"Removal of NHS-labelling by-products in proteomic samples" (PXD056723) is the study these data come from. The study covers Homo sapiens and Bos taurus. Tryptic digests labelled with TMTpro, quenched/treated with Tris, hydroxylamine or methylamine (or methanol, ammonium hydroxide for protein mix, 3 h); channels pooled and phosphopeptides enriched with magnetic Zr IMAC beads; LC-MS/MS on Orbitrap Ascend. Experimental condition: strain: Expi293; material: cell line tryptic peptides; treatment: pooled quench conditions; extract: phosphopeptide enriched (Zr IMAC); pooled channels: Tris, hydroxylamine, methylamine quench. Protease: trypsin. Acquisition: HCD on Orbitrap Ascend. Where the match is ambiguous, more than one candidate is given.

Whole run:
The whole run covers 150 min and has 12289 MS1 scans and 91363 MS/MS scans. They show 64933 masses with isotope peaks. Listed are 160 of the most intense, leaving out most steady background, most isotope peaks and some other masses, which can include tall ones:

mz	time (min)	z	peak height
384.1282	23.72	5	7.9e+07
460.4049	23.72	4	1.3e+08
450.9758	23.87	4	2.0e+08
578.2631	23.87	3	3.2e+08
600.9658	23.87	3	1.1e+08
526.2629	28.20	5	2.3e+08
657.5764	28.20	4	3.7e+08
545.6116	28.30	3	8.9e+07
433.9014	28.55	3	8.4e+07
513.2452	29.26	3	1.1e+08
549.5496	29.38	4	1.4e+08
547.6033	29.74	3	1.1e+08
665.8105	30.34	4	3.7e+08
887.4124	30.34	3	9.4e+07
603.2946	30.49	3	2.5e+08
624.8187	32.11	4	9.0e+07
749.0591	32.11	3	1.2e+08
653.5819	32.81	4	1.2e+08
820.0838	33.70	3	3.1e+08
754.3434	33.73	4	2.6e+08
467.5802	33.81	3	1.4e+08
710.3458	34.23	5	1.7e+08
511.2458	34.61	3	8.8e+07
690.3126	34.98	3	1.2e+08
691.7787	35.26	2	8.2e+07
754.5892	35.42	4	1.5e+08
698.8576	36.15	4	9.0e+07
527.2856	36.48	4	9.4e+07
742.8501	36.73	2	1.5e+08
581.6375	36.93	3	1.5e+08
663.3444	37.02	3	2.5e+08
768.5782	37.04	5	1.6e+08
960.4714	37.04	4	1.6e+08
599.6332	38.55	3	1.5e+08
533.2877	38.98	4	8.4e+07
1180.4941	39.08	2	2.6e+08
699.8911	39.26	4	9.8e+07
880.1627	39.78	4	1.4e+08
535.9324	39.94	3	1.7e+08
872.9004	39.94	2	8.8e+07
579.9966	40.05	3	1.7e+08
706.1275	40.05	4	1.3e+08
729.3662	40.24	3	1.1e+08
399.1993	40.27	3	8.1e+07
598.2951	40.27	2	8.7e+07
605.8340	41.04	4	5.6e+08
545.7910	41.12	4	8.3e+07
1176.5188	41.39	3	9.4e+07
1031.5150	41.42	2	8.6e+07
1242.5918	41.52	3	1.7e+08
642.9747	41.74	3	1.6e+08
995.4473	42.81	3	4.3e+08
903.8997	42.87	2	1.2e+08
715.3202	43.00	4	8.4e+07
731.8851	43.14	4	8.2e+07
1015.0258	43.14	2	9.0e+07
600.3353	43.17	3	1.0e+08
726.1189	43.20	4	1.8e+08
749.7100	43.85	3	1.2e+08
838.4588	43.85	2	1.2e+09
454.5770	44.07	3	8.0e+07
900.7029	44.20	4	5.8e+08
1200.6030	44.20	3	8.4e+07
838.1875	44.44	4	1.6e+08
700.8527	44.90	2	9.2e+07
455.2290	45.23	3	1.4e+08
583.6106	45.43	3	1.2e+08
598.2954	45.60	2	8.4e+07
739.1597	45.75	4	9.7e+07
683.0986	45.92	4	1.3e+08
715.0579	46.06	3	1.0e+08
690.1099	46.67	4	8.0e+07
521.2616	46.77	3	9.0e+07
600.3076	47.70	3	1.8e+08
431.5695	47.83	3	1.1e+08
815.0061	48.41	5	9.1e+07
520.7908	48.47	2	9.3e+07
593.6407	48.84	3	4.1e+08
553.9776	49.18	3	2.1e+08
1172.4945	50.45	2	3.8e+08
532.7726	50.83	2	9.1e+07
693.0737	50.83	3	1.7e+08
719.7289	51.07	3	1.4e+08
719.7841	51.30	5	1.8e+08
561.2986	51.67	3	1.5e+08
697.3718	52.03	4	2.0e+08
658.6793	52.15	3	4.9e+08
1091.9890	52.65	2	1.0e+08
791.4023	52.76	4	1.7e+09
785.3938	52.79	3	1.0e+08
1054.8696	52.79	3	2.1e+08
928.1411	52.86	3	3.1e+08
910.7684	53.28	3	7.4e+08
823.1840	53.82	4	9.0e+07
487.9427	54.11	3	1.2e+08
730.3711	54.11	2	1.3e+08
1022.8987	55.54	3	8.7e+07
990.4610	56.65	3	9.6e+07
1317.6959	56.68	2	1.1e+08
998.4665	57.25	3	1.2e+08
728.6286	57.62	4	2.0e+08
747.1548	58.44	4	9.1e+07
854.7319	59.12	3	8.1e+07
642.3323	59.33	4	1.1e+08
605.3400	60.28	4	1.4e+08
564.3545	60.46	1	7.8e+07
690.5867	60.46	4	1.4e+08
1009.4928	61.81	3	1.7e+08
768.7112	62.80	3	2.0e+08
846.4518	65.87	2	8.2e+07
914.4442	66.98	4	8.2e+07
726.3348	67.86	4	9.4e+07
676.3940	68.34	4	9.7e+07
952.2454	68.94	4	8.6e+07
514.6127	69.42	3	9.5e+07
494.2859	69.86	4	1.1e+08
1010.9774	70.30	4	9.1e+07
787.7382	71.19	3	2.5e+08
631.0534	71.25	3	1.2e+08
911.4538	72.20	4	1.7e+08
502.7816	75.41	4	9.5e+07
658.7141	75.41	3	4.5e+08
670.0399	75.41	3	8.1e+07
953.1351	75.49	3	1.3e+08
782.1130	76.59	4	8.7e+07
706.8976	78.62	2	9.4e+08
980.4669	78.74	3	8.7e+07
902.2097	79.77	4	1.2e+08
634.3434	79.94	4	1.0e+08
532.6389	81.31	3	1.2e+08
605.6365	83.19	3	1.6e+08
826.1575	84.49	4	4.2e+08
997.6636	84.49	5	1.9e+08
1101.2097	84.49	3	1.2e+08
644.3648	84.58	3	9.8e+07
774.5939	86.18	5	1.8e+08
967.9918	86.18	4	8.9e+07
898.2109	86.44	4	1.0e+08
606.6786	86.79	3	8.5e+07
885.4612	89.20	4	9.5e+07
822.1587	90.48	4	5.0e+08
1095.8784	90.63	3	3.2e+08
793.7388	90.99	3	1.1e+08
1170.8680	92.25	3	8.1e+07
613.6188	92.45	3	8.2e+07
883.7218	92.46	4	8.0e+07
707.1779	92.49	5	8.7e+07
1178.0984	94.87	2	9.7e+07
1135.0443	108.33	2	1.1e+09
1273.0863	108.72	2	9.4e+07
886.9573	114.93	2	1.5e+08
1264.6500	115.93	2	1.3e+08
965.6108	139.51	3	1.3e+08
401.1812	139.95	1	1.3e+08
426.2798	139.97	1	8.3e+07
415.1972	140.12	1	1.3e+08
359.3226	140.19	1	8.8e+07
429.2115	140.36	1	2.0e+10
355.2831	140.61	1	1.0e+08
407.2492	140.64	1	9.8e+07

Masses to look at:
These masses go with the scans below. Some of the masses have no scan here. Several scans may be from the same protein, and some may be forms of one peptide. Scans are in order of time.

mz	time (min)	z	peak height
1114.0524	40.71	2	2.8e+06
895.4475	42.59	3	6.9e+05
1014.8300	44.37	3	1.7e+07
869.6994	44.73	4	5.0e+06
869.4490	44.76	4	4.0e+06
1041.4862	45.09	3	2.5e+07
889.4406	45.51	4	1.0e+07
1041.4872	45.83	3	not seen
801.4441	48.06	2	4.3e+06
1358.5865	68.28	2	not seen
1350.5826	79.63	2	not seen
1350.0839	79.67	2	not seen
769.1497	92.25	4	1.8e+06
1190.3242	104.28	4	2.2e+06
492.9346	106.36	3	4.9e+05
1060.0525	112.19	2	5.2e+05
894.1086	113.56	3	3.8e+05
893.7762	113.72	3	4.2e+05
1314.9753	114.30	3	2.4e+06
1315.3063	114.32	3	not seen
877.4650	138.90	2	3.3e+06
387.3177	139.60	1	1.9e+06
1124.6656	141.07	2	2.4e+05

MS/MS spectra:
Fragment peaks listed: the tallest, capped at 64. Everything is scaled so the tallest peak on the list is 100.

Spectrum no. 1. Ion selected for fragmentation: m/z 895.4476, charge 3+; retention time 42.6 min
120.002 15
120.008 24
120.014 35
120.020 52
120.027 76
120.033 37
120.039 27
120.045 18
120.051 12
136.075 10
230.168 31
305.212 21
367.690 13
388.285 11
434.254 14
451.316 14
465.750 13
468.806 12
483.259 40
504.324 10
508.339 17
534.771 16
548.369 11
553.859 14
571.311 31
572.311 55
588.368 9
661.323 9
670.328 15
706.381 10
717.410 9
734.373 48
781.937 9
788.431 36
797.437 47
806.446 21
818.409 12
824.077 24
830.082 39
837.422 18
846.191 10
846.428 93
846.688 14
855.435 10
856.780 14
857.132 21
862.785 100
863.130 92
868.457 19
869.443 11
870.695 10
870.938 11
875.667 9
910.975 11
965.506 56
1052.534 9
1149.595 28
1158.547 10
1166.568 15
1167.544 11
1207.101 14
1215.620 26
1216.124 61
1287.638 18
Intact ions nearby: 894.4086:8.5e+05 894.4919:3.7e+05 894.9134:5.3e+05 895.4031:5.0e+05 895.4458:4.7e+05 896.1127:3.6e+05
Rank 1: [TMTpro]-K[TMTpro]AQAVS[Phospho]EEEEEEEGK[TMTpro] 0.90
Source protein: ATP-dependent RNA helicase DDX24 (DDX24, Q9GZR7)
Peak assignments:
y1+: 451.32
y2+: 508.34
b3++: 468.81
b4++: 504.32
b5++: 553.86
b6-H3PO4++: 588.37
b8-H3PO4++: 717.41
b9-H3PO4++: 781.94
b11-H3PO4++: 910.98
precursor-H3PO4+++: 862.79
whole tag: 305.21

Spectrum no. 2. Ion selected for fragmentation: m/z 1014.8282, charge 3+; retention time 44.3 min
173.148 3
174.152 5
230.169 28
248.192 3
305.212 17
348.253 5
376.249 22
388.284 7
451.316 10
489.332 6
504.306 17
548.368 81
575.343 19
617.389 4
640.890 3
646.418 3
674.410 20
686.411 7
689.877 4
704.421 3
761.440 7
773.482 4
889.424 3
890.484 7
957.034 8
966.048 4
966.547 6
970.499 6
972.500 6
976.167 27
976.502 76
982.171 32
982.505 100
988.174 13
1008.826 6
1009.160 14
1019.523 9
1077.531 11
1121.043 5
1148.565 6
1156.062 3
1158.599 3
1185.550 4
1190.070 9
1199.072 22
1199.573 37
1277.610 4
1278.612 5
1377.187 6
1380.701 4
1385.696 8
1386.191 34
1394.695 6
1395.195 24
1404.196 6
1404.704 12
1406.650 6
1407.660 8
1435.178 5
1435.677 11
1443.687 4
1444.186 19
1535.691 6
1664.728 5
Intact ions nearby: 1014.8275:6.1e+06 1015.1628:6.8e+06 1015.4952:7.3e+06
Rank 1: [TMTpro]-AQAVSEEEEEEEGK[TMTpro]SSS[Phospho]PK[TMTpro] 0.95
Source protein: ATP-dependent RNA helicase DDX24 (DDX24, Q9GZR7)
Peak assignments:
y1+: 451.32
y2+: 548.37
y5+: 889.42
y7++: 689.88
b1+: 376.25
b2+: 504.31
b3+: 575.34
b4+: 674.41
b5+: 761.44
b6+: 890.48
b7+: 1019.52
b8+: 1148.57
b9+: 1277.61
b10+: 1406.65
b11+: 1535.69
b12+: 1664.73
b14++: 1077.53
b15++: 1121.04
y3-H3PO4+: 617.39
y4-H3PO4+: 704.42
y7-H3PO4++: 640.89
b17-H3PO4++: 1199.07
a1+: 348.25
a4+: 646.42
precursor-H3PO4+++: 982.17
precursor-H2O+++: 1008.83
precursor-NH3+++: 1009.16
whole tag: 305.21
precursor-H3PO4+++ 13C: 982.51
b17-H3PO4++ 13C: 1199.57
b9+ 13C: 1278.61
b10+ 13C: 1407.66

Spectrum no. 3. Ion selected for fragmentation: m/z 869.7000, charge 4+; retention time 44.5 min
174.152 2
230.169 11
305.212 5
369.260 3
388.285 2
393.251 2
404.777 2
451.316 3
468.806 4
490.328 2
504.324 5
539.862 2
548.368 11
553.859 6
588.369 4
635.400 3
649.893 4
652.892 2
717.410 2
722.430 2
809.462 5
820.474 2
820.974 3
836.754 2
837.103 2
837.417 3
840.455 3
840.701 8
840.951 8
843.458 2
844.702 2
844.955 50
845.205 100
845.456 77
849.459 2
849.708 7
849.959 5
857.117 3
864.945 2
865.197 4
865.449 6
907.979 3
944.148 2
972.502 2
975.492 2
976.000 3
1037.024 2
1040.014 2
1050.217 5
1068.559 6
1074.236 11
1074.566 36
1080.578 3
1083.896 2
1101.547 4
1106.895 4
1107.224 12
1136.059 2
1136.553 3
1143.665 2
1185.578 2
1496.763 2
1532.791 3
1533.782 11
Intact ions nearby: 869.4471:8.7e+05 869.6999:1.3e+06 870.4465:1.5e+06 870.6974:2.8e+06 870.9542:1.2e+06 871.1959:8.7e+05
Rank 1: [TMTpro]-K[TMTpro]AQAVS[Phospho]EEEEEEEGK[TMTpro]SSSPK[TMTpro] isolated at M+1 0.99
Source protein: ATP-dependent RNA helicase DDX24 (DDX24, Q9GZR7)
Peak assignments:
y1+: 451.32
y2+: 548.37
y3+: 635.40
y4+: 722.43
y5+: 809.46
y7++: 649.89
y10++: 843.46
y11++: 907.98
y12++: 972.50
y13++: 1037.02
y14++: 1101.55
b1++: 369.26
b2++: 404.78
b3++: 468.81
b4++: 504.32
b5++: 553.86
y15-H3PO4++: 1136.06
y16-H3PO4++: 1185.58
b6-H3PO4++: 588.37
b7-H3PO4++: 652.89
b8-H3PO4++: 717.41
b12-H3PO4++: 975.49
b13-H3PO4++: 1040.01
precursor-H3PO4++++: 844.96
precursor-H2O++++: 864.95
precursor-NH3++++: 865.20
whole tag: 305.21
precursor-H3PO4++++ 13C: 845.21
precursor-H3PO4++++ 13C2: 845.46
precursor-NH3++++ 13C: 865.45
b12-H3PO4++ 13C: 976.00
y15-H3PO4++ 13C: 1136.55

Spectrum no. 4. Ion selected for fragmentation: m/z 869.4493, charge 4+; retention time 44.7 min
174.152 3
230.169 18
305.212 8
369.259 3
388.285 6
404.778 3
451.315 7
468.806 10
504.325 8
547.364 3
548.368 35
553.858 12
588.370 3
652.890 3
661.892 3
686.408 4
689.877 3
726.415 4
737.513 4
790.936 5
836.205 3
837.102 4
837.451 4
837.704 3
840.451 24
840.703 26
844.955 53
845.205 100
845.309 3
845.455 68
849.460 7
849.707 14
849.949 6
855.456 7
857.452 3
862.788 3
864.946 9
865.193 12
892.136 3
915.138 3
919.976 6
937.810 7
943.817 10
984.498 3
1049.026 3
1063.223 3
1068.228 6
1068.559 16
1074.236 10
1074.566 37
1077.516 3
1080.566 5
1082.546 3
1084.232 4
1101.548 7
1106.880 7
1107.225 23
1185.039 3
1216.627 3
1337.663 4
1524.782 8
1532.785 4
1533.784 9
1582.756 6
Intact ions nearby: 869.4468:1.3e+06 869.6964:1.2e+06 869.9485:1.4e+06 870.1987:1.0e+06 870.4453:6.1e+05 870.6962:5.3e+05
Compared with scan 2, the neutral mass is about 432.31 Da heavier. The peaks in common include scan 2's y1+, y2+ and y7++.
Rank 1: [TMTpro]-K[TMTpro]AQAVSEEEEEEEGK[TMTpro]SSS[Phospho]PK[TMTpro] 0.60; alternatively [TMTpro]-K[TMTpro]AQAVSEEEEEEEGK[TMTpro]SS[Phospho]SPK[TMTpro] 0.20; alternatively [TMTpro]-K[TMTpro]AQAVSEEEEEEEGK[TMTpro]S[Phospho]SSPK[TMTpro] 0.15
The peaks do not settle the modification site.
Source protein: ATP-dependent RNA helicase DDX24 (DDX24, Q9GZR7)
Peak assignments, assuming the first:
y1+: 451.32
y2+: 548.37
y7++: 689.88
y15++: 1185.04
b1+: 737.51
b1++: 369.26
b2++: 404.78
b3++: 468.81
b4++: 504.33
b5++: 553.86
b7++: 661.89
b8++: 726.42
b9++: 790.94
b10++: 855.46
b11++: 919.98
b12++: 984.50
b13++: 1049.03
b15+++: 862.79
b6-H2O++: 588.37
b7-H2O++: 652.89
precursor-H3PO4++++: 844.96
precursor-H2O++++: 864.95
precursor-NH3++++: 865.19
whole tag: 305.21
precursor-H3PO4++++ 13C: 845.21
precursor-H3PO4++++ 13C2: 845.46

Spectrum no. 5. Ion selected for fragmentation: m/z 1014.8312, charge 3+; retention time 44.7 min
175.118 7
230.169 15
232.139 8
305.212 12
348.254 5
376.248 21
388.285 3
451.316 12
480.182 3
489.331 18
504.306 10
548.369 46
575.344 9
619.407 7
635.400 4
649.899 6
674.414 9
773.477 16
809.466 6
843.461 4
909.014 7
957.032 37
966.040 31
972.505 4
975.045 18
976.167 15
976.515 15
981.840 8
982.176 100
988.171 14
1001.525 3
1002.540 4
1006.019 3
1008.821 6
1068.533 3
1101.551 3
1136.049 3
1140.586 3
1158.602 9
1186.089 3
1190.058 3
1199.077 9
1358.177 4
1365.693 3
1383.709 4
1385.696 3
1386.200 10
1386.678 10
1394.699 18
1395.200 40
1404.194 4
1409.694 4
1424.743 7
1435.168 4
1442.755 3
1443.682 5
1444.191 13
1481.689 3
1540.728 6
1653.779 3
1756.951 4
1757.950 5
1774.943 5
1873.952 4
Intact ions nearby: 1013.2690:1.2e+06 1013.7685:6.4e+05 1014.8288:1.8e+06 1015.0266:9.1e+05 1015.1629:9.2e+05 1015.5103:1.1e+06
The same precursor as scan 2 and at about the same time. A modification may sit on another residue here, which would move the fragments between the two sites. Recurring here: scan 2's b1+, b2+, b3+, b4+, y1+ and y2+.
Rank 1: [TMTpro]-AQAVS[Phospho]EEEEEEEGK[TMTpro]SSSPK[TMTpro] 0.99
Source protein: ATP-dependent RNA helicase DDX24 (DDX24, Q9GZR7)
Peak assignments:
y1+: 451.32
y2+: 548.37
y3+: 635.40
y5+: 809.47
y7++: 649.90
y10++: 843.46
y12++: 972.51
y14++: 1101.55
b1+: 376.25
b2+: 504.31
b3+: 575.34
b4+: 674.41
y15-H3PO4++: 1136.05
b7-H3PO4+: 1001.53
b14-H3PO4++: 1068.53
b17-H3PO4++: 1199.08
a1+: 348.25
precursor-H3PO4+++: 982.18
precursor-H2O+++: 1008.82
whole tag: 305.21

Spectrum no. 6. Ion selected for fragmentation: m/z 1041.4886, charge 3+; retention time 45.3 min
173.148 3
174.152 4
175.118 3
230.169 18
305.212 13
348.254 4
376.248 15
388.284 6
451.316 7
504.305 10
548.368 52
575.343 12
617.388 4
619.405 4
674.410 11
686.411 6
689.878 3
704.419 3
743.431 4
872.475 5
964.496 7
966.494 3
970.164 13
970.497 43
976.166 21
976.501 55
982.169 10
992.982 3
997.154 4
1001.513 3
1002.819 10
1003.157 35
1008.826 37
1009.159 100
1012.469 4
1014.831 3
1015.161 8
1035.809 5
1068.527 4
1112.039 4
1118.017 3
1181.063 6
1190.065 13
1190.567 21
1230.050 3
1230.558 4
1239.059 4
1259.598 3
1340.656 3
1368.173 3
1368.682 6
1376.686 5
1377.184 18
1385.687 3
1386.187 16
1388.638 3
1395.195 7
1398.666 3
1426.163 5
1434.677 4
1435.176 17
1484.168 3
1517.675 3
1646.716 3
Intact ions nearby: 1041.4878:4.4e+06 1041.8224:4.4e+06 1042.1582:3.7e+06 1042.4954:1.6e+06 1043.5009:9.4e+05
Compared with scan 5, the neutral mass is about 79.97 Da heavier. Recurring here: that scan's b1+, b2+, b3+, b4+, y1+ and y2+. Moved by the same mass, divided by the ion's charge: that scan's y7++ to 689.88.
Rank 1: [TMTpro]-AQAVS[Phospho]EEEEEEEGK[TMTpro]SSS[Phospho]PK[TMTpro] 0.90; alternatively [TMTpro]-AQAVS[Phospho]EEEEEEEGK[TMTpro]SS[Phospho]SPK[TMTpro] 0.10
The peaks do not settle the modification site.
Source protein: ATP-dependent RNA helicase DDX24 (DDX24, Q9GZR7)
Peak assignments, assuming the first:
y1+: 451.32
y2+: 548.37
y7++: 689.88
b1+: 376.25
b2+: 504.31
b3+: 575.34
b4+: 674.41
y3-H3PO4+: 617.39
y4-H3PO4+: 704.42
b5-H3PO4+: 743.43
b6-H3PO4+: 872.48
b7-H3PO4+: 1001.51
b9-H3PO4+: 1259.60
b10-H3PO4+: 1388.64
b11-H3PO4+: 1517.68
b12-H3PO4+: 1646.72
b14-H3PO4++: 1068.53
b15-H3PO4++: 1112.04
b17-H3PO4++: 1239.06
a1+: 348.25
precursor-H3PO4+++: 1008.83
precursor-NH3+++: 1035.81
whole tag: 305.21
precursor-H3PO4+++ 13C: 1009.16

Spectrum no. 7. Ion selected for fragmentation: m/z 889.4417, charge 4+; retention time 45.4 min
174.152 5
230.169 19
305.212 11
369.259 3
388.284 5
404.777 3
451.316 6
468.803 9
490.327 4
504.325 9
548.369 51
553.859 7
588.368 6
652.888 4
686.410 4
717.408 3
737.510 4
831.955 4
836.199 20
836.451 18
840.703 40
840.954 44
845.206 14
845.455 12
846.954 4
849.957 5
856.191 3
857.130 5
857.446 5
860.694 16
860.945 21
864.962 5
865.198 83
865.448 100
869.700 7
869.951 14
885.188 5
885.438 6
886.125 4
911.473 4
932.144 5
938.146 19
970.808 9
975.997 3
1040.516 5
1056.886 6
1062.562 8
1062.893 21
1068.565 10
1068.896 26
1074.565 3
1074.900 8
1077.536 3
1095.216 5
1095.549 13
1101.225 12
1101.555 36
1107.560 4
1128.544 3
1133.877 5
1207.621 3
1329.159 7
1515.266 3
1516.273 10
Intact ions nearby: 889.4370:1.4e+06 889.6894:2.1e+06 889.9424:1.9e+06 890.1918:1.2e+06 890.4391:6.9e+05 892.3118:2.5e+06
Compared with scan 1, this peptide measures about 870.42 Da heavier. The peaks in common include scan 1's b3++, b4++, b5++ and y1+.
Rank 1: [TMTpro]-K[TMTpro]AQAVS[Phospho]EEEEEEEGK[TMTpro]SSS[Phospho]PK[TMTpro] 0.65; alternatively [TMTpro]-K[TMTpro]AQAVS[Phospho]EEEEEEEGK[TMTpro]SS[Phospho]SPK[TMTpro] 0.15; alternatively [TMTpro]-K[TMTpro]AQAVS[Phospho]EEEEEEEGK[TMTpro]S[Phospho]SSPK[TMTpro] 0.10
The peaks do not settle the modification site.
Source protein: ATP-dependent RNA helicase DDX24 (DDX24, Q9GZR7)
Peak assignments, assuming the first:
y1+: 451.32
y2+: 548.37
b1+: 737.51
b1++: 369.26
b2++: 404.78
b3++: 468.80
b4++: 504.33
b5++: 553.86
b6-H3PO4++: 588.37
b7-H3PO4++: 652.89
b8-H3PO4++: 717.41
precursor-NH3++++: 885.19
whole tag: 305.21
precursor-NH3++++ 13C: 885.44

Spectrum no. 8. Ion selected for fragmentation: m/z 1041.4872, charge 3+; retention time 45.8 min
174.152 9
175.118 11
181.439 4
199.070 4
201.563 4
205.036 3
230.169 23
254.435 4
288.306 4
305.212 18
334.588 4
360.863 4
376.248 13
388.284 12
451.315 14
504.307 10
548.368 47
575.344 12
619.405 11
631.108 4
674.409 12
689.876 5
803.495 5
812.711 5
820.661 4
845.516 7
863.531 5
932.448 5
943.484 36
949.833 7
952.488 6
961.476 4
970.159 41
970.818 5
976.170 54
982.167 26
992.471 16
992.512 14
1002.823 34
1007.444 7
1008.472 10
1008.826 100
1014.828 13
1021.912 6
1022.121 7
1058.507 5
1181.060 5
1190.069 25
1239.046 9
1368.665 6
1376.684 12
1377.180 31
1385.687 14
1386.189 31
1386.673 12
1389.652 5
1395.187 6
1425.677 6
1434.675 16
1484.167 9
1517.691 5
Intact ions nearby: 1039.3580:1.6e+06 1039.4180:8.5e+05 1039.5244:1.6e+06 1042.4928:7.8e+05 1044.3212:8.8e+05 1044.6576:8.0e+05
The same precursor as scan 6. Recurring here: that scan's b1+, b2+, b3+, b4+, y1+, y2+ and y7++.
Rank 1: [TMTpro]-AQAVS[Phospho]EEEEEEEGK[TMTpro]SSS[Phospho]PK[TMTpro] 0.65; alternatively [TMTpro]-AQAVS[Phospho]EEEEEEEGK[TMTpro]SS[Phospho]SPK[TMTpro] 0.10; alternatively [TMTpro]-AQAVS[Phospho]EEEEEEEGK[TMTpro]S[Phospho]SSPK[TMTpro] 0.10
The peaks do not settle the modification site.
Source protein: ATP-dependent RNA helicase DDX24 (DDX24, Q9GZR7)
Peak assignments, assuming the first:
y1+: 451.32
y2+: 548.37
y7++: 689.88
b1+: 376.25
b2+: 504.31
b3+: 575.34
b4+: 674.41
b11-H3PO4+: 1517.69
b17-H3PO4++: 1239.05
precursor-H3PO4+++: 1008.83
whole tag: 305.21

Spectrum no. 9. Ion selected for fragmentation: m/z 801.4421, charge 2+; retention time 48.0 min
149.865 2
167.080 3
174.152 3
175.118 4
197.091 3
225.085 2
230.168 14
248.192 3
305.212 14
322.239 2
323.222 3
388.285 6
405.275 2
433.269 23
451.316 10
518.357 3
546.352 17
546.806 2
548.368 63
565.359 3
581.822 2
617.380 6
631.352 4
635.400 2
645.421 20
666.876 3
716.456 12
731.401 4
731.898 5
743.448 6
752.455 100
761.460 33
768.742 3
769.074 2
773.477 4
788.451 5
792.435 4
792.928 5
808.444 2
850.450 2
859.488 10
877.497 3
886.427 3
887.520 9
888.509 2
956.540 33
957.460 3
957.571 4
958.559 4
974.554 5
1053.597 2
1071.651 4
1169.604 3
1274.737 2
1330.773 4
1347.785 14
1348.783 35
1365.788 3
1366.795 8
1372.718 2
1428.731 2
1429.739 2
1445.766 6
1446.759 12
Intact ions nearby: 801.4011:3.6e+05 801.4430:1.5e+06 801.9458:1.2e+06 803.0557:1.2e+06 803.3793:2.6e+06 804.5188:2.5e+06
Rank 1: [TMTpro]-QLVAGNS[Phospho]PK[TMTpro] 0.99
Source protein: Ribosomal RNA processing protein 36 homolog (RRP36, Q96EU6)
Peak assignments:
y1+: 451.32
y2+: 548.37
y5+: 886.43
y6+: 957.46
y8+: 1169.60
b1+: 433.27
b2+: 546.35
b3+: 645.42
b4+: 716.46
b5+: 773.48
b6+: 887.52
y5-H3PO4+: 788.45
y6-H3PO4+: 859.49
y7-H3PO4+: 958.56
b7-H3PO4+: 956.54
b8-H3PO4+: 1053.60
a1+: 405.28
a2+: 518.36
precursor-H3PO4++: 752.46
precursor-H2O++: 792.44
precursor-NH3++: 792.93
whole tag: 305.21

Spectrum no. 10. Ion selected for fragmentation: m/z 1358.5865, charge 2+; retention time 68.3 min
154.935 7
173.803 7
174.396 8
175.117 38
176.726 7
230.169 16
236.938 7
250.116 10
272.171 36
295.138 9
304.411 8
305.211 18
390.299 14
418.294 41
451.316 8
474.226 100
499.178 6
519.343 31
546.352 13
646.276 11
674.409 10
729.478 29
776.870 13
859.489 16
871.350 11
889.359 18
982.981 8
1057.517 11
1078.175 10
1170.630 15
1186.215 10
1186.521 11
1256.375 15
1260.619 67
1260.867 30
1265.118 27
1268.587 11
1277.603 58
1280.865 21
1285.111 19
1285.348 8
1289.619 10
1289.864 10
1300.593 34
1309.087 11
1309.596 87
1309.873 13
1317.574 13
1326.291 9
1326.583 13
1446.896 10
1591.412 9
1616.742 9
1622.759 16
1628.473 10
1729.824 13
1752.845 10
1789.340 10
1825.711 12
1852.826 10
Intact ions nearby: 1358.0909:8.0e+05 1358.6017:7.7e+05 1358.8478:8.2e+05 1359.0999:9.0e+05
Rank 1: [TMTpro]-LTPLPEDNS[Phospho]M[Oxidation]NVDQDGDPSDR isolated at M+1 0.75; alternatively [TMTpro]-LTPLPEDN[Deamidated]S[Phospho]M[Oxidation]NVDQDGDPSDR 0.05
Either deamidation, or the instrument picked a heavier isotope.
Source protein: DNA-dependent protein kinase catalytic subunit (PRKDC, P78527)
Peak assignments, assuming the first:
y1+: 175.12
y4+: 474.23
y6+: 646.28
y8+: 889.36
b1+: 418.29
b2+: 519.34
b4+: 729.48
y8-H2O+: 871.35
a1+: 390.30
precursor-H3PO4++: 1309.09
whole tag: 305.21
precursor-H3PO4++ 13C: 1309.60

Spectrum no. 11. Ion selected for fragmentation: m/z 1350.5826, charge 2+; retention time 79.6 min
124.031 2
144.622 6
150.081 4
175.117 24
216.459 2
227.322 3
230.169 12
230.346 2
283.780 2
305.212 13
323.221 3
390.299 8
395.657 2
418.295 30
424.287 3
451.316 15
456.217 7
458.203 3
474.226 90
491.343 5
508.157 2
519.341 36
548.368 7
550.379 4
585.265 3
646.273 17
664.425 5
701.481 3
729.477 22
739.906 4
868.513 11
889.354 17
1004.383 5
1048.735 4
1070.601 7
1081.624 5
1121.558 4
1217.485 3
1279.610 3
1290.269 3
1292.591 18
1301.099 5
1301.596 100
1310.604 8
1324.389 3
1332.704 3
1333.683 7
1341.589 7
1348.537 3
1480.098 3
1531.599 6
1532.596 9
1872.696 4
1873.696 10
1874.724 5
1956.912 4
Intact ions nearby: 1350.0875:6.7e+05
Rank 1: [TMTpro]-LTPLPEDNS[Phospho]MNVDQDGDPSDR isolated at M+1 0.90; alternatively [TMTpro]-LTPLPEDN[Deamidated]S[Phospho]MNVDQDGDPSDR 0.10
Either deamidation, or the instrument picked a heavier isotope.
Source protein: DNA-dependent protein kinase catalytic subunit (PRKDC, P78527)
Peak assignments, assuming the first:
y1+: 175.12
y4+: 474.23
y6+: 646.27
y8+: 889.35
y9+: 1004.38
y11+: 1217.49
y12+: 1348.54
b1+: 418.30
b2+: 519.34
b4+: 729.48
b7+: 1070.60
y4-H2O+: 456.22
y14-H3PO4+: 1531.60
a1+: 390.30
a2+: 491.34
a4+: 701.48
precursor-H3PO4++: 1301.10
whole tag: 305.21
precursor-H3PO4++ 13C: 1301.60
y14-H3PO4+ 13C: 1532.60

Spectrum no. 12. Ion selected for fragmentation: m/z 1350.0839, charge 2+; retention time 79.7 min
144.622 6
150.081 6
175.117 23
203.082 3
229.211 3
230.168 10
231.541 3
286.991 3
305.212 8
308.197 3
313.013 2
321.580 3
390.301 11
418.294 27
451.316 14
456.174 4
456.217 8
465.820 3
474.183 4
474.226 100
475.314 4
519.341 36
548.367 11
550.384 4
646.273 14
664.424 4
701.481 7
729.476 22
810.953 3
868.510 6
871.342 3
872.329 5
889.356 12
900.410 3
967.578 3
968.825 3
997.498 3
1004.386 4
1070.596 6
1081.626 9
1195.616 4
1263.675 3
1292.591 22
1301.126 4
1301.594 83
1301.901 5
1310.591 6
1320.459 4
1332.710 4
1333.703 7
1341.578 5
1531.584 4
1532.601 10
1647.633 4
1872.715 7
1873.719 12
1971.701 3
Rank 1: [TMTpro]-LTPLPEDNS[Phospho]MNVDQDGDPSDR 0.90
Source protein: DNA-dependent protein kinase catalytic subunit (PRKDC, P78527)
Peak assignments:
y1+: 175.12
y4+: 474.23
y6+: 646.27
y8+: 889.36
y9+: 1004.39
b1+: 418.29
b2+: 519.34
b4+: 729.48
b7+: 1070.60
y4-H2O+: 456.22
y8-H2O+: 871.34
y8-NH3+: 872.33
y14-H3PO4+: 1531.58
y17-H3PO4+: 1872.72
a1+: 390.30
a4+: 701.48
precursor-NH3++: 1341.58
whole tag: 305.21
y17-H3PO4+ 13C: 1873.72

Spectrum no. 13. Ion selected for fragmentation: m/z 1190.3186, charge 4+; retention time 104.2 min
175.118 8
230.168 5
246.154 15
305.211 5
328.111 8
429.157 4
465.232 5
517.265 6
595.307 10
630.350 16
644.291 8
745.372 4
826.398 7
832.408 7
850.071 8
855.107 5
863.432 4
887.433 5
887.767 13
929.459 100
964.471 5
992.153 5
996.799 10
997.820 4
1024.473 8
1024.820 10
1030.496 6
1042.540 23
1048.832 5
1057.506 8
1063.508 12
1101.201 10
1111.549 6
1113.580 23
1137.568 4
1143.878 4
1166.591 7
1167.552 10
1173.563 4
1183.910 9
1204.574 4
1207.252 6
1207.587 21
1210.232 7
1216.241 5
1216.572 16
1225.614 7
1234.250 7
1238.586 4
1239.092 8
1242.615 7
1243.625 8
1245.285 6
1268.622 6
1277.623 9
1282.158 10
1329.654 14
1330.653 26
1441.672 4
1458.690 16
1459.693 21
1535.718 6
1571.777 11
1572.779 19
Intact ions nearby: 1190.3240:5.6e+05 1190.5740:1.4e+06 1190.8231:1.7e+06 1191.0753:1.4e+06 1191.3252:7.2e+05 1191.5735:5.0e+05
Rank 1: [TMTpro]-TEAGAETRS[Phospho]PGK[TMTpro]AEAESDALPDDTVIESEALPSDIAAEAR 0.85
Source protein: ATP-dependent RNA helicase DDX24 (DDX24, Q9GZR7)
Peak assignments:
y1+: 175.12
y2+: 246.15
y5+: 517.27
y6+: 630.35
y7+: 745.37
y8+: 832.41
y9+: 929.46
y9++: 465.23
y10+: 1042.54
y11+: 1113.58
y12+: 1242.62
y13+: 1329.65
y14+: 1458.69
y15+: 1571.78
b6+: 863.43
b7+: 964.47
b9++: 644.29
b16++: 1137.57
b18++: 1238.59
b20++: 1330.65
b20+++: 887.43
b27+++: 1143.88
b9-H3PO4++: 595.31
b24-H2O++: 1535.72
internal PDD: 328.11
internal PDDT: 429.16
whole tag: 305.21
b20+++ 13C: 887.77
b18++ 13C: 1239.09
y12+ 13C: 1243.63
y14+ 13C: 1459.69
y15+ 13C: 1572.78

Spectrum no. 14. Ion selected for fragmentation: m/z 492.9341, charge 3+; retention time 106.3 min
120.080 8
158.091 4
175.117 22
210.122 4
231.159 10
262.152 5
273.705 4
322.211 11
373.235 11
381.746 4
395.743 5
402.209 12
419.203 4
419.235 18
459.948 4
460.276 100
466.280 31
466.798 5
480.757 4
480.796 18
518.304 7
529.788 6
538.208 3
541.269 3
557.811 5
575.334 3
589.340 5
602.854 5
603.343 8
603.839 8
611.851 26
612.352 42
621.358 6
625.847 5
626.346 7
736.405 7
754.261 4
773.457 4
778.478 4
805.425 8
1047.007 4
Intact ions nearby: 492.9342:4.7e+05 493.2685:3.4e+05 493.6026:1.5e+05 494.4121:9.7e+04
Rank 1: [TMTpro]-RLS[Phospho]FAVPFR 0.99
Source protein: DNA-dependent protein kinase catalytic subunit (PRKDC, P78527)
Peak assignments:
y1+: 175.12
y3+: 419.24
y3++: 210.12
y4+: 518.30
y5+: 589.34
y6+: 736.41
b1++: 231.16
b6++: 529.79
y1-NH3+: 158.09
y3-NH3+: 402.21
y7-H3PO4+: 805.43
b3-H3PO4++: 322.21
b4-H3PO4++: 395.74
b6-H3PO4++: 480.80
b8-H3PO4++: 602.85
precursor-H3PO4+++: 460.28
imm F: 120.08

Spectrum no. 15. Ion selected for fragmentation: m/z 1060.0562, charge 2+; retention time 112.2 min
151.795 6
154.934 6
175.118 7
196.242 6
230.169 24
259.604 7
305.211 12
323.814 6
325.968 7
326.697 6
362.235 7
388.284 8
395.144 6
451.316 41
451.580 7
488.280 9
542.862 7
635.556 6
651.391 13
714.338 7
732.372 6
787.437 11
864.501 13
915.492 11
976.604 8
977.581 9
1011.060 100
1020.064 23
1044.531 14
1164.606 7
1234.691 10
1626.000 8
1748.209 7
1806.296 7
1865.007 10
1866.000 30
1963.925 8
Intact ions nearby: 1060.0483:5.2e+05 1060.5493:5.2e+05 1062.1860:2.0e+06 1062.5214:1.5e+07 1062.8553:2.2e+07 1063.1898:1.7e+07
Rank 1: [TMTpro]-GGS[Phospho]WIQEINVAEK[TMTpro] 0.99
Source protein: DNA-dependent protein kinase catalytic subunit (PRKDC, P78527)
Peak assignments:
y1+: 451.32
y3+: 651.39
y5+: 864.50
y6+: 977.58
y8+: 1234.69
b1+: 362.24
b3-H3PO4+: 488.28
b5-H3PO4+: 787.44
b6-H3PO4+: 915.49
b7-H3PO4+: 1044.53
precursor-H3PO4++: 1011.06
whole tag: 305.21

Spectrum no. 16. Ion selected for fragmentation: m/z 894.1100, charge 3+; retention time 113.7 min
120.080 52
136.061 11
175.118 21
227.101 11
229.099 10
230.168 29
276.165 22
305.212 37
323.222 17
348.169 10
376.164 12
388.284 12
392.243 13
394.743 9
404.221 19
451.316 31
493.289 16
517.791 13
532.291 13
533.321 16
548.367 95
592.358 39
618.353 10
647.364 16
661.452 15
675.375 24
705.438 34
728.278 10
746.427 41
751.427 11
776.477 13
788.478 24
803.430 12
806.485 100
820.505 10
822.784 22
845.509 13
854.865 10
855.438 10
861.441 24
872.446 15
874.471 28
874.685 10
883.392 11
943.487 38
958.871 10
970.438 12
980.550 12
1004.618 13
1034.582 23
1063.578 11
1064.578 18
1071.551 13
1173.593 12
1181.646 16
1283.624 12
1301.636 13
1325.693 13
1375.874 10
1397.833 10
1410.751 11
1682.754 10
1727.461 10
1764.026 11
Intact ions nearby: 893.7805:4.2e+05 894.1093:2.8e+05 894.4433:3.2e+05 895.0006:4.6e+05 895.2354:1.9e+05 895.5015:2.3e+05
Rank 1: [TMTpro]-STVLTPMFVETQAS[Phospho]QGTLQTR isolated at M+1 0.99
Source protein: DNA-dependent protein kinase catalytic subunit (PRKDC, P78527)
Peak assignments:
y1+: 175.12
y2+: 276.17
y3+: 404.22
y5+: 618.35
y6+: 675.38
y7+: 803.43
y8+: 970.44
b1+: 392.24
b2+: 493.29
b3+: 592.36
b4+: 705.44
b5+: 806.49
b7+: 1034.58
b8+: 1181.65
y8-H3PO4+: 872.45
y9-H3PO4+: 943.49
y10-H3PO4+: 1071.55
y12-H3PO4+: 1301.64
b5-H2O+: 788.48
internal PM: 229.10
internal PMF: 376.16
imm F: 120.08
whole tag: 305.21

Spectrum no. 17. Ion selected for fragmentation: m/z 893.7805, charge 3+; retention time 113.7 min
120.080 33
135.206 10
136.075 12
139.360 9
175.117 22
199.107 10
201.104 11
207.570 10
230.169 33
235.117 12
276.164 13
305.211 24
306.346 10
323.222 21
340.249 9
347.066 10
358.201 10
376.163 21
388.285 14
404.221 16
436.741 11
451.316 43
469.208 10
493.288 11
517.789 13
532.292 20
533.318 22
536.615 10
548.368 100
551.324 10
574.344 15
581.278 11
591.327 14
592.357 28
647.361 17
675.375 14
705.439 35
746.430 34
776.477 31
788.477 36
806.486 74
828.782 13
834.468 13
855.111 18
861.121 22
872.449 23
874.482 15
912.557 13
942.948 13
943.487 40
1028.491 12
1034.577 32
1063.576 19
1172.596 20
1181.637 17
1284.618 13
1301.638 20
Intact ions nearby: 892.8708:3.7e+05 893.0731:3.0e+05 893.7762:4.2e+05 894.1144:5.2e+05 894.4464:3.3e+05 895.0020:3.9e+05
Rank 1: [TMTpro]-STVLTPMFVETQAS[Phospho]QGTLQTR 0.95
Source protein: DNA-dependent protein kinase catalytic subunit (PRKDC, P78527)
Peak assignments:
y1+: 175.12
y2+: 276.16
y3+: 404.22
y6+: 675.38
b2+: 493.29
b3+: 592.36
b4+: 705.44
b5+: 806.49
b7+: 1034.58
b8+: 1181.64
y8-H3PO4+: 872.45
y9-H3PO4+: 943.49
y11-H3PO4+: 1172.60
y12-H3PO4+: 1301.64
b3-H2O+: 574.34
b5-H2O+: 788.48
precursor-H3PO4+++: 861.12
internal TP: 199.11
internal PMF: 376.16
imm F: 120.08
whole tag: 305.21

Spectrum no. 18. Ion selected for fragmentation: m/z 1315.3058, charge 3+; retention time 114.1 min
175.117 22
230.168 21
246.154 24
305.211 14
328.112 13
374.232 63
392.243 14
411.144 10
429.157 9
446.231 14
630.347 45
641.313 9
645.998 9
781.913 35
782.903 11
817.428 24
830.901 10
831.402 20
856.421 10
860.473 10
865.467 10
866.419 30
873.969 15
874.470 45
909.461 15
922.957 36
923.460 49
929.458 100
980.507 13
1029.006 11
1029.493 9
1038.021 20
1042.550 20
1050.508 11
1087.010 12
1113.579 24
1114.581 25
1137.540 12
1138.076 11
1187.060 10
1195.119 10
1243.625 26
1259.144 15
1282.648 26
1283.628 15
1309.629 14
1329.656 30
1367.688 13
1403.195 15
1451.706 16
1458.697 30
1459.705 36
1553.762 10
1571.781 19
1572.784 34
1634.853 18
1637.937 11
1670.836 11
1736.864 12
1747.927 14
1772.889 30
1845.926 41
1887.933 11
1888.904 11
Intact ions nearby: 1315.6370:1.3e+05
Rank 1: [TMTpro]-SPGK[TMTpro]AEAES[Phospho]DALPDDTVIESEALPSDIAAEAR isolated at M+1 0.70; alternatively [TMTpro]-S[Phospho]PGK[TMTpro]AEAESDALPDDTVIESEALPSDIAAEAR isolated at M+1 0.30
The peaks do not settle the modification site.
Source protein: ATP-dependent RNA helicase DDX24 (DDX24, Q9GZR7)
Peak assignments, assuming the first:
y1+: 175.12
y2+: 246.15
y4+: 446.23
y6+: 630.35
y9+: 929.46
y10+: 1042.55
y11+: 1113.58
y13+: 1329.66
y14+: 1458.70
y15+: 1571.78
y16+: 1670.84
b1+: 392.24
b10++: 830.90
b11++: 866.42
b12++: 922.96
b14++: 1029.01
y15-H2O+: 1553.76
b10-H3PO4++: 781.91
b11-H3PO4++: 817.43
b12-H3PO4++: 873.97
internal PDD: 328.11
internal PDDT: 429.16
internal PDDTVI: 641.31
whole tag: 305.21
b10++ 13C: 831.40
b12-H3PO4++ 13C: 874.47
b12++ 13C: 923.46
y11+ 13C: 1114.58
y14+ 13C: 1459.71
y15+ 13C: 1572.78

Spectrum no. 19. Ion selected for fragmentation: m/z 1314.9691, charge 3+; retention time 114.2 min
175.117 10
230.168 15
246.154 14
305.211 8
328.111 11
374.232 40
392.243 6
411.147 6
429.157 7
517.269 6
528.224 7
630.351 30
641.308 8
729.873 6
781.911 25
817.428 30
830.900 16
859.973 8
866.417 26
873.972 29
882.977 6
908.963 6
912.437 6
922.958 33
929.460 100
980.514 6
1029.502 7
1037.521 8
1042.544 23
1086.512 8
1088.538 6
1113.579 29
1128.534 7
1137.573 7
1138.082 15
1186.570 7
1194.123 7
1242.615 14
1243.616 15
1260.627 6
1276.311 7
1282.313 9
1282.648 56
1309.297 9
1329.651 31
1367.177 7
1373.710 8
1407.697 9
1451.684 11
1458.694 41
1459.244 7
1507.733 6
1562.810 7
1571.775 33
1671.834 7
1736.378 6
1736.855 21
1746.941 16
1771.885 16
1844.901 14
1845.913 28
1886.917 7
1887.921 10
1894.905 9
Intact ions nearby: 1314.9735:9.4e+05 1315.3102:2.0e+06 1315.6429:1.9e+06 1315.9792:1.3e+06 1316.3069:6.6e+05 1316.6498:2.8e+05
Against scan 13, this peptide measures about 815.36 Da lighter. The peaks in common include that scan's y6+, y9+, y10+, y11+, y12+, y13+, y14+ and y15+. Shifted by that mass, divided by the ion's charge: scan 13's b16++ to 729.87 (b8++ here), b18++ to 830.90 (b10++ here), b20++ to 922.96 (b12++ here).
Rank 1: [TMTpro]-S[Phospho]PGK[TMTpro]AEAESDALPDDTVIESEALPSDIAAEAR 0.90; alternatively [TMTpro]-SPGK[TMTpro]AEAES[Phospho]DALPDDTVIESEALPSDIAAEAR 0.05
The peaks do not settle the modification site.
Source protein: ATP-dependent RNA helicase DDX24 (DDX24, Q9GZR7)
Peak assignments, assuming the first:
y1+: 175.12
y2+: 246.15
y5+: 517.27
y6+: 630.35
y9+: 929.46
y10+: 1042.54
y11+: 1113.58
y12+: 1242.62
y13+: 1329.65
y14+: 1458.69
y15+: 1571.78
y17+: 1771.89
y18+: 1886.92
b8++: 729.87
b10++: 830.90
b11++: 866.42
b12+: 1844.90
b12++: 922.96
b15++: 1086.51
b17++: 1186.57
b23++: 1507.73
y9-NH3+: 912.44
b10-H3PO4+: 1562.81
b10-H3PO4++: 781.91
b11-H3PO4++: 817.43
b12-H3PO4+: 1746.94
b12-H3PO4++: 873.97
b15-H3PO4++: 1037.52
b17-H3PO4++: 1137.57
b18-H3PO4++: 1194.12
precursor-H3PO4+++: 1282.31
precursor-NH3+++: 1309.30
internal PDD: 328.11
internal PDDT: 429.16
internal PDDTV: 528.22
internal PDDTVI: 641.31
whole tag: 305.21
b17-H3PO4++ 13C: 1138.08
y12+ 13C: 1243.62
b12+ 13C: 1845.91
y18+ 13C: 1887.92

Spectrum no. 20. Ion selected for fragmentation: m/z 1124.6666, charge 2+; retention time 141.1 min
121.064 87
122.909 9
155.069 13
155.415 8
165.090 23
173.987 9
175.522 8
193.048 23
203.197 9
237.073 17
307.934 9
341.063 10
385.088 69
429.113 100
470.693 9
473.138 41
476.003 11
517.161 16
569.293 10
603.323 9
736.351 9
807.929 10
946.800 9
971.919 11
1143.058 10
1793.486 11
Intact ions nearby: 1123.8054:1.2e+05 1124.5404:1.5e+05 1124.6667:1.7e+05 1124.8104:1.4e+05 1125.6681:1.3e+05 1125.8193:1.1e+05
Rank 1: [TMTpro]-K[TMTpro]K[TMTpro]PVLS[Phospho]ARNSR 0.40; alternatively [TMTpro]-K[TMTpro]K[TMTpro]PVLSARNS[Phospho]R 0.20
The peaks do not settle the modification site.
Source protein: Putative UPF0607 protein ENSP00000381514 (A8MUA0), if the peptide is right
Peak assignments, assuming the first:
y5+: 603.32

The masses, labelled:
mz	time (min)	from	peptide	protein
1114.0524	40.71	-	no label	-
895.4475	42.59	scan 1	[TMTpro]-K[TMTpro]AQAVS[Phospho]EEEEEEEGK[TMTpro]	DDX24
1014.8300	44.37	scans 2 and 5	[TMTpro]-AQAVS[Phospho]EEEEEEEGK[TMTpro]SSSPK[TMTpro]	DDX24
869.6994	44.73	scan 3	[TMTpro]-K[TMTpro]AQAVS[Phospho]EEEEEEEGK[TMTpro]SSSPK[TMTpro] isolated at M+1	DDX24
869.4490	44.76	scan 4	[TMTpro]-K[TMTpro]AQAVSEEEEEEEGK[TMTpro]SSS[Phospho]PK[TMTpro] (site uncertain)	DDX24
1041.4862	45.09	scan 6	[TMTpro]-AQAVS[Phospho]EEEEEEEGK[TMTpro]SSS[Phospho]PK[TMTpro] (site uncertain)	DDX24
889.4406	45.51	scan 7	[TMTpro]-K[TMTpro]AQAVS[Phospho]EEEEEEEGK[TMTpro]SSS[Phospho]PK[TMTpro] (site uncertain)	DDX24
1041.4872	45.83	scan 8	[TMTpro]-AQAVS[Phospho]EEEEEEEGK[TMTpro]SSS[Phospho]PK[TMTpro] (site uncertain)	DDX24
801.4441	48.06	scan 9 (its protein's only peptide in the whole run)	[TMTpro]-QLVAGNS[Phospho]PK[TMTpro]	RRP36 (rests on one peptide)
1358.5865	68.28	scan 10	[TMTpro]-LTPLPEDNS[Phospho]M[Oxidation]NVDQDGDPSDR isolated at M+1 (uncertain)	PRKDC
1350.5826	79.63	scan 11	[TMTpro]-LTPLPEDNS[Phospho]MNVDQDGDPSDR isolated at M+1	PRKDC
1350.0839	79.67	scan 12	[TMTpro]-LTPLPEDNS[Phospho]MNVDQDGDPSDR	PRKDC
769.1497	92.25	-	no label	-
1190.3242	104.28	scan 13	[TMTpro]-TEAGAETRS[Phospho]PGK[TMTpro]AEAESDALPDDTVIESEALPSDIAAEAR	DDX24
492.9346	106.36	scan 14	[TMTpro]-RLS[Phospho]FAVPFR	PRKDC
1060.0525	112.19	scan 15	[TMTpro]-GGS[Phospho]WIQEINVAEK[TMTpro]	PRKDC
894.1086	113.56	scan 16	[TMTpro]-STVLTPMFVETQAS[Phospho]QGTLQTR isolated at M+1	PRKDC
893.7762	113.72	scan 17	[TMTpro]-STVLTPMFVETQAS[Phospho]QGTLQTR	PRKDC
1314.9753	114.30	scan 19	[TMTpro]-S[Phospho]PGK[TMTpro]AEAESDALPDDTVIESEALPSDIAAEAR (site uncertain)	DDX24
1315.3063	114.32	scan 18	[TMTpro]-SPGK[TMTpro]AEAES[Phospho]DALPDDTVIESEALPSDIAAEAR isolated at M+1 (site uncertain)	DDX24
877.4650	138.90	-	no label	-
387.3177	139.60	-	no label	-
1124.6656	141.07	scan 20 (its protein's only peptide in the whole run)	[TMTpro]-K[TMTpro]K[TMTpro]PVLS[Phospho]ARNSR (only a guess)	Putative UPF0607 protein ENSP00000381514 (A8MUA0), if the peptide is right (rests on one peptide)

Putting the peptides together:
- Scans 1, 2, 3, 4, 5, 6, 7, 8, 13, 18 and 19: 5 peptides of ATP-dependent RNA helicase DDX24 (DDX24, Q9GZR7). These scans cover residues 77-96 and 279-318 of its 859 residues.
- Scans 10, 11, 12, 14, 15, 16 and 17: 4 peptides of DNA-dependent protein kinase catalytic subunit (PRKDC, P78527). These scans cover residues 891-899, 2599-2619, 3197-3217 and 4024-4036 of its 4128 residues.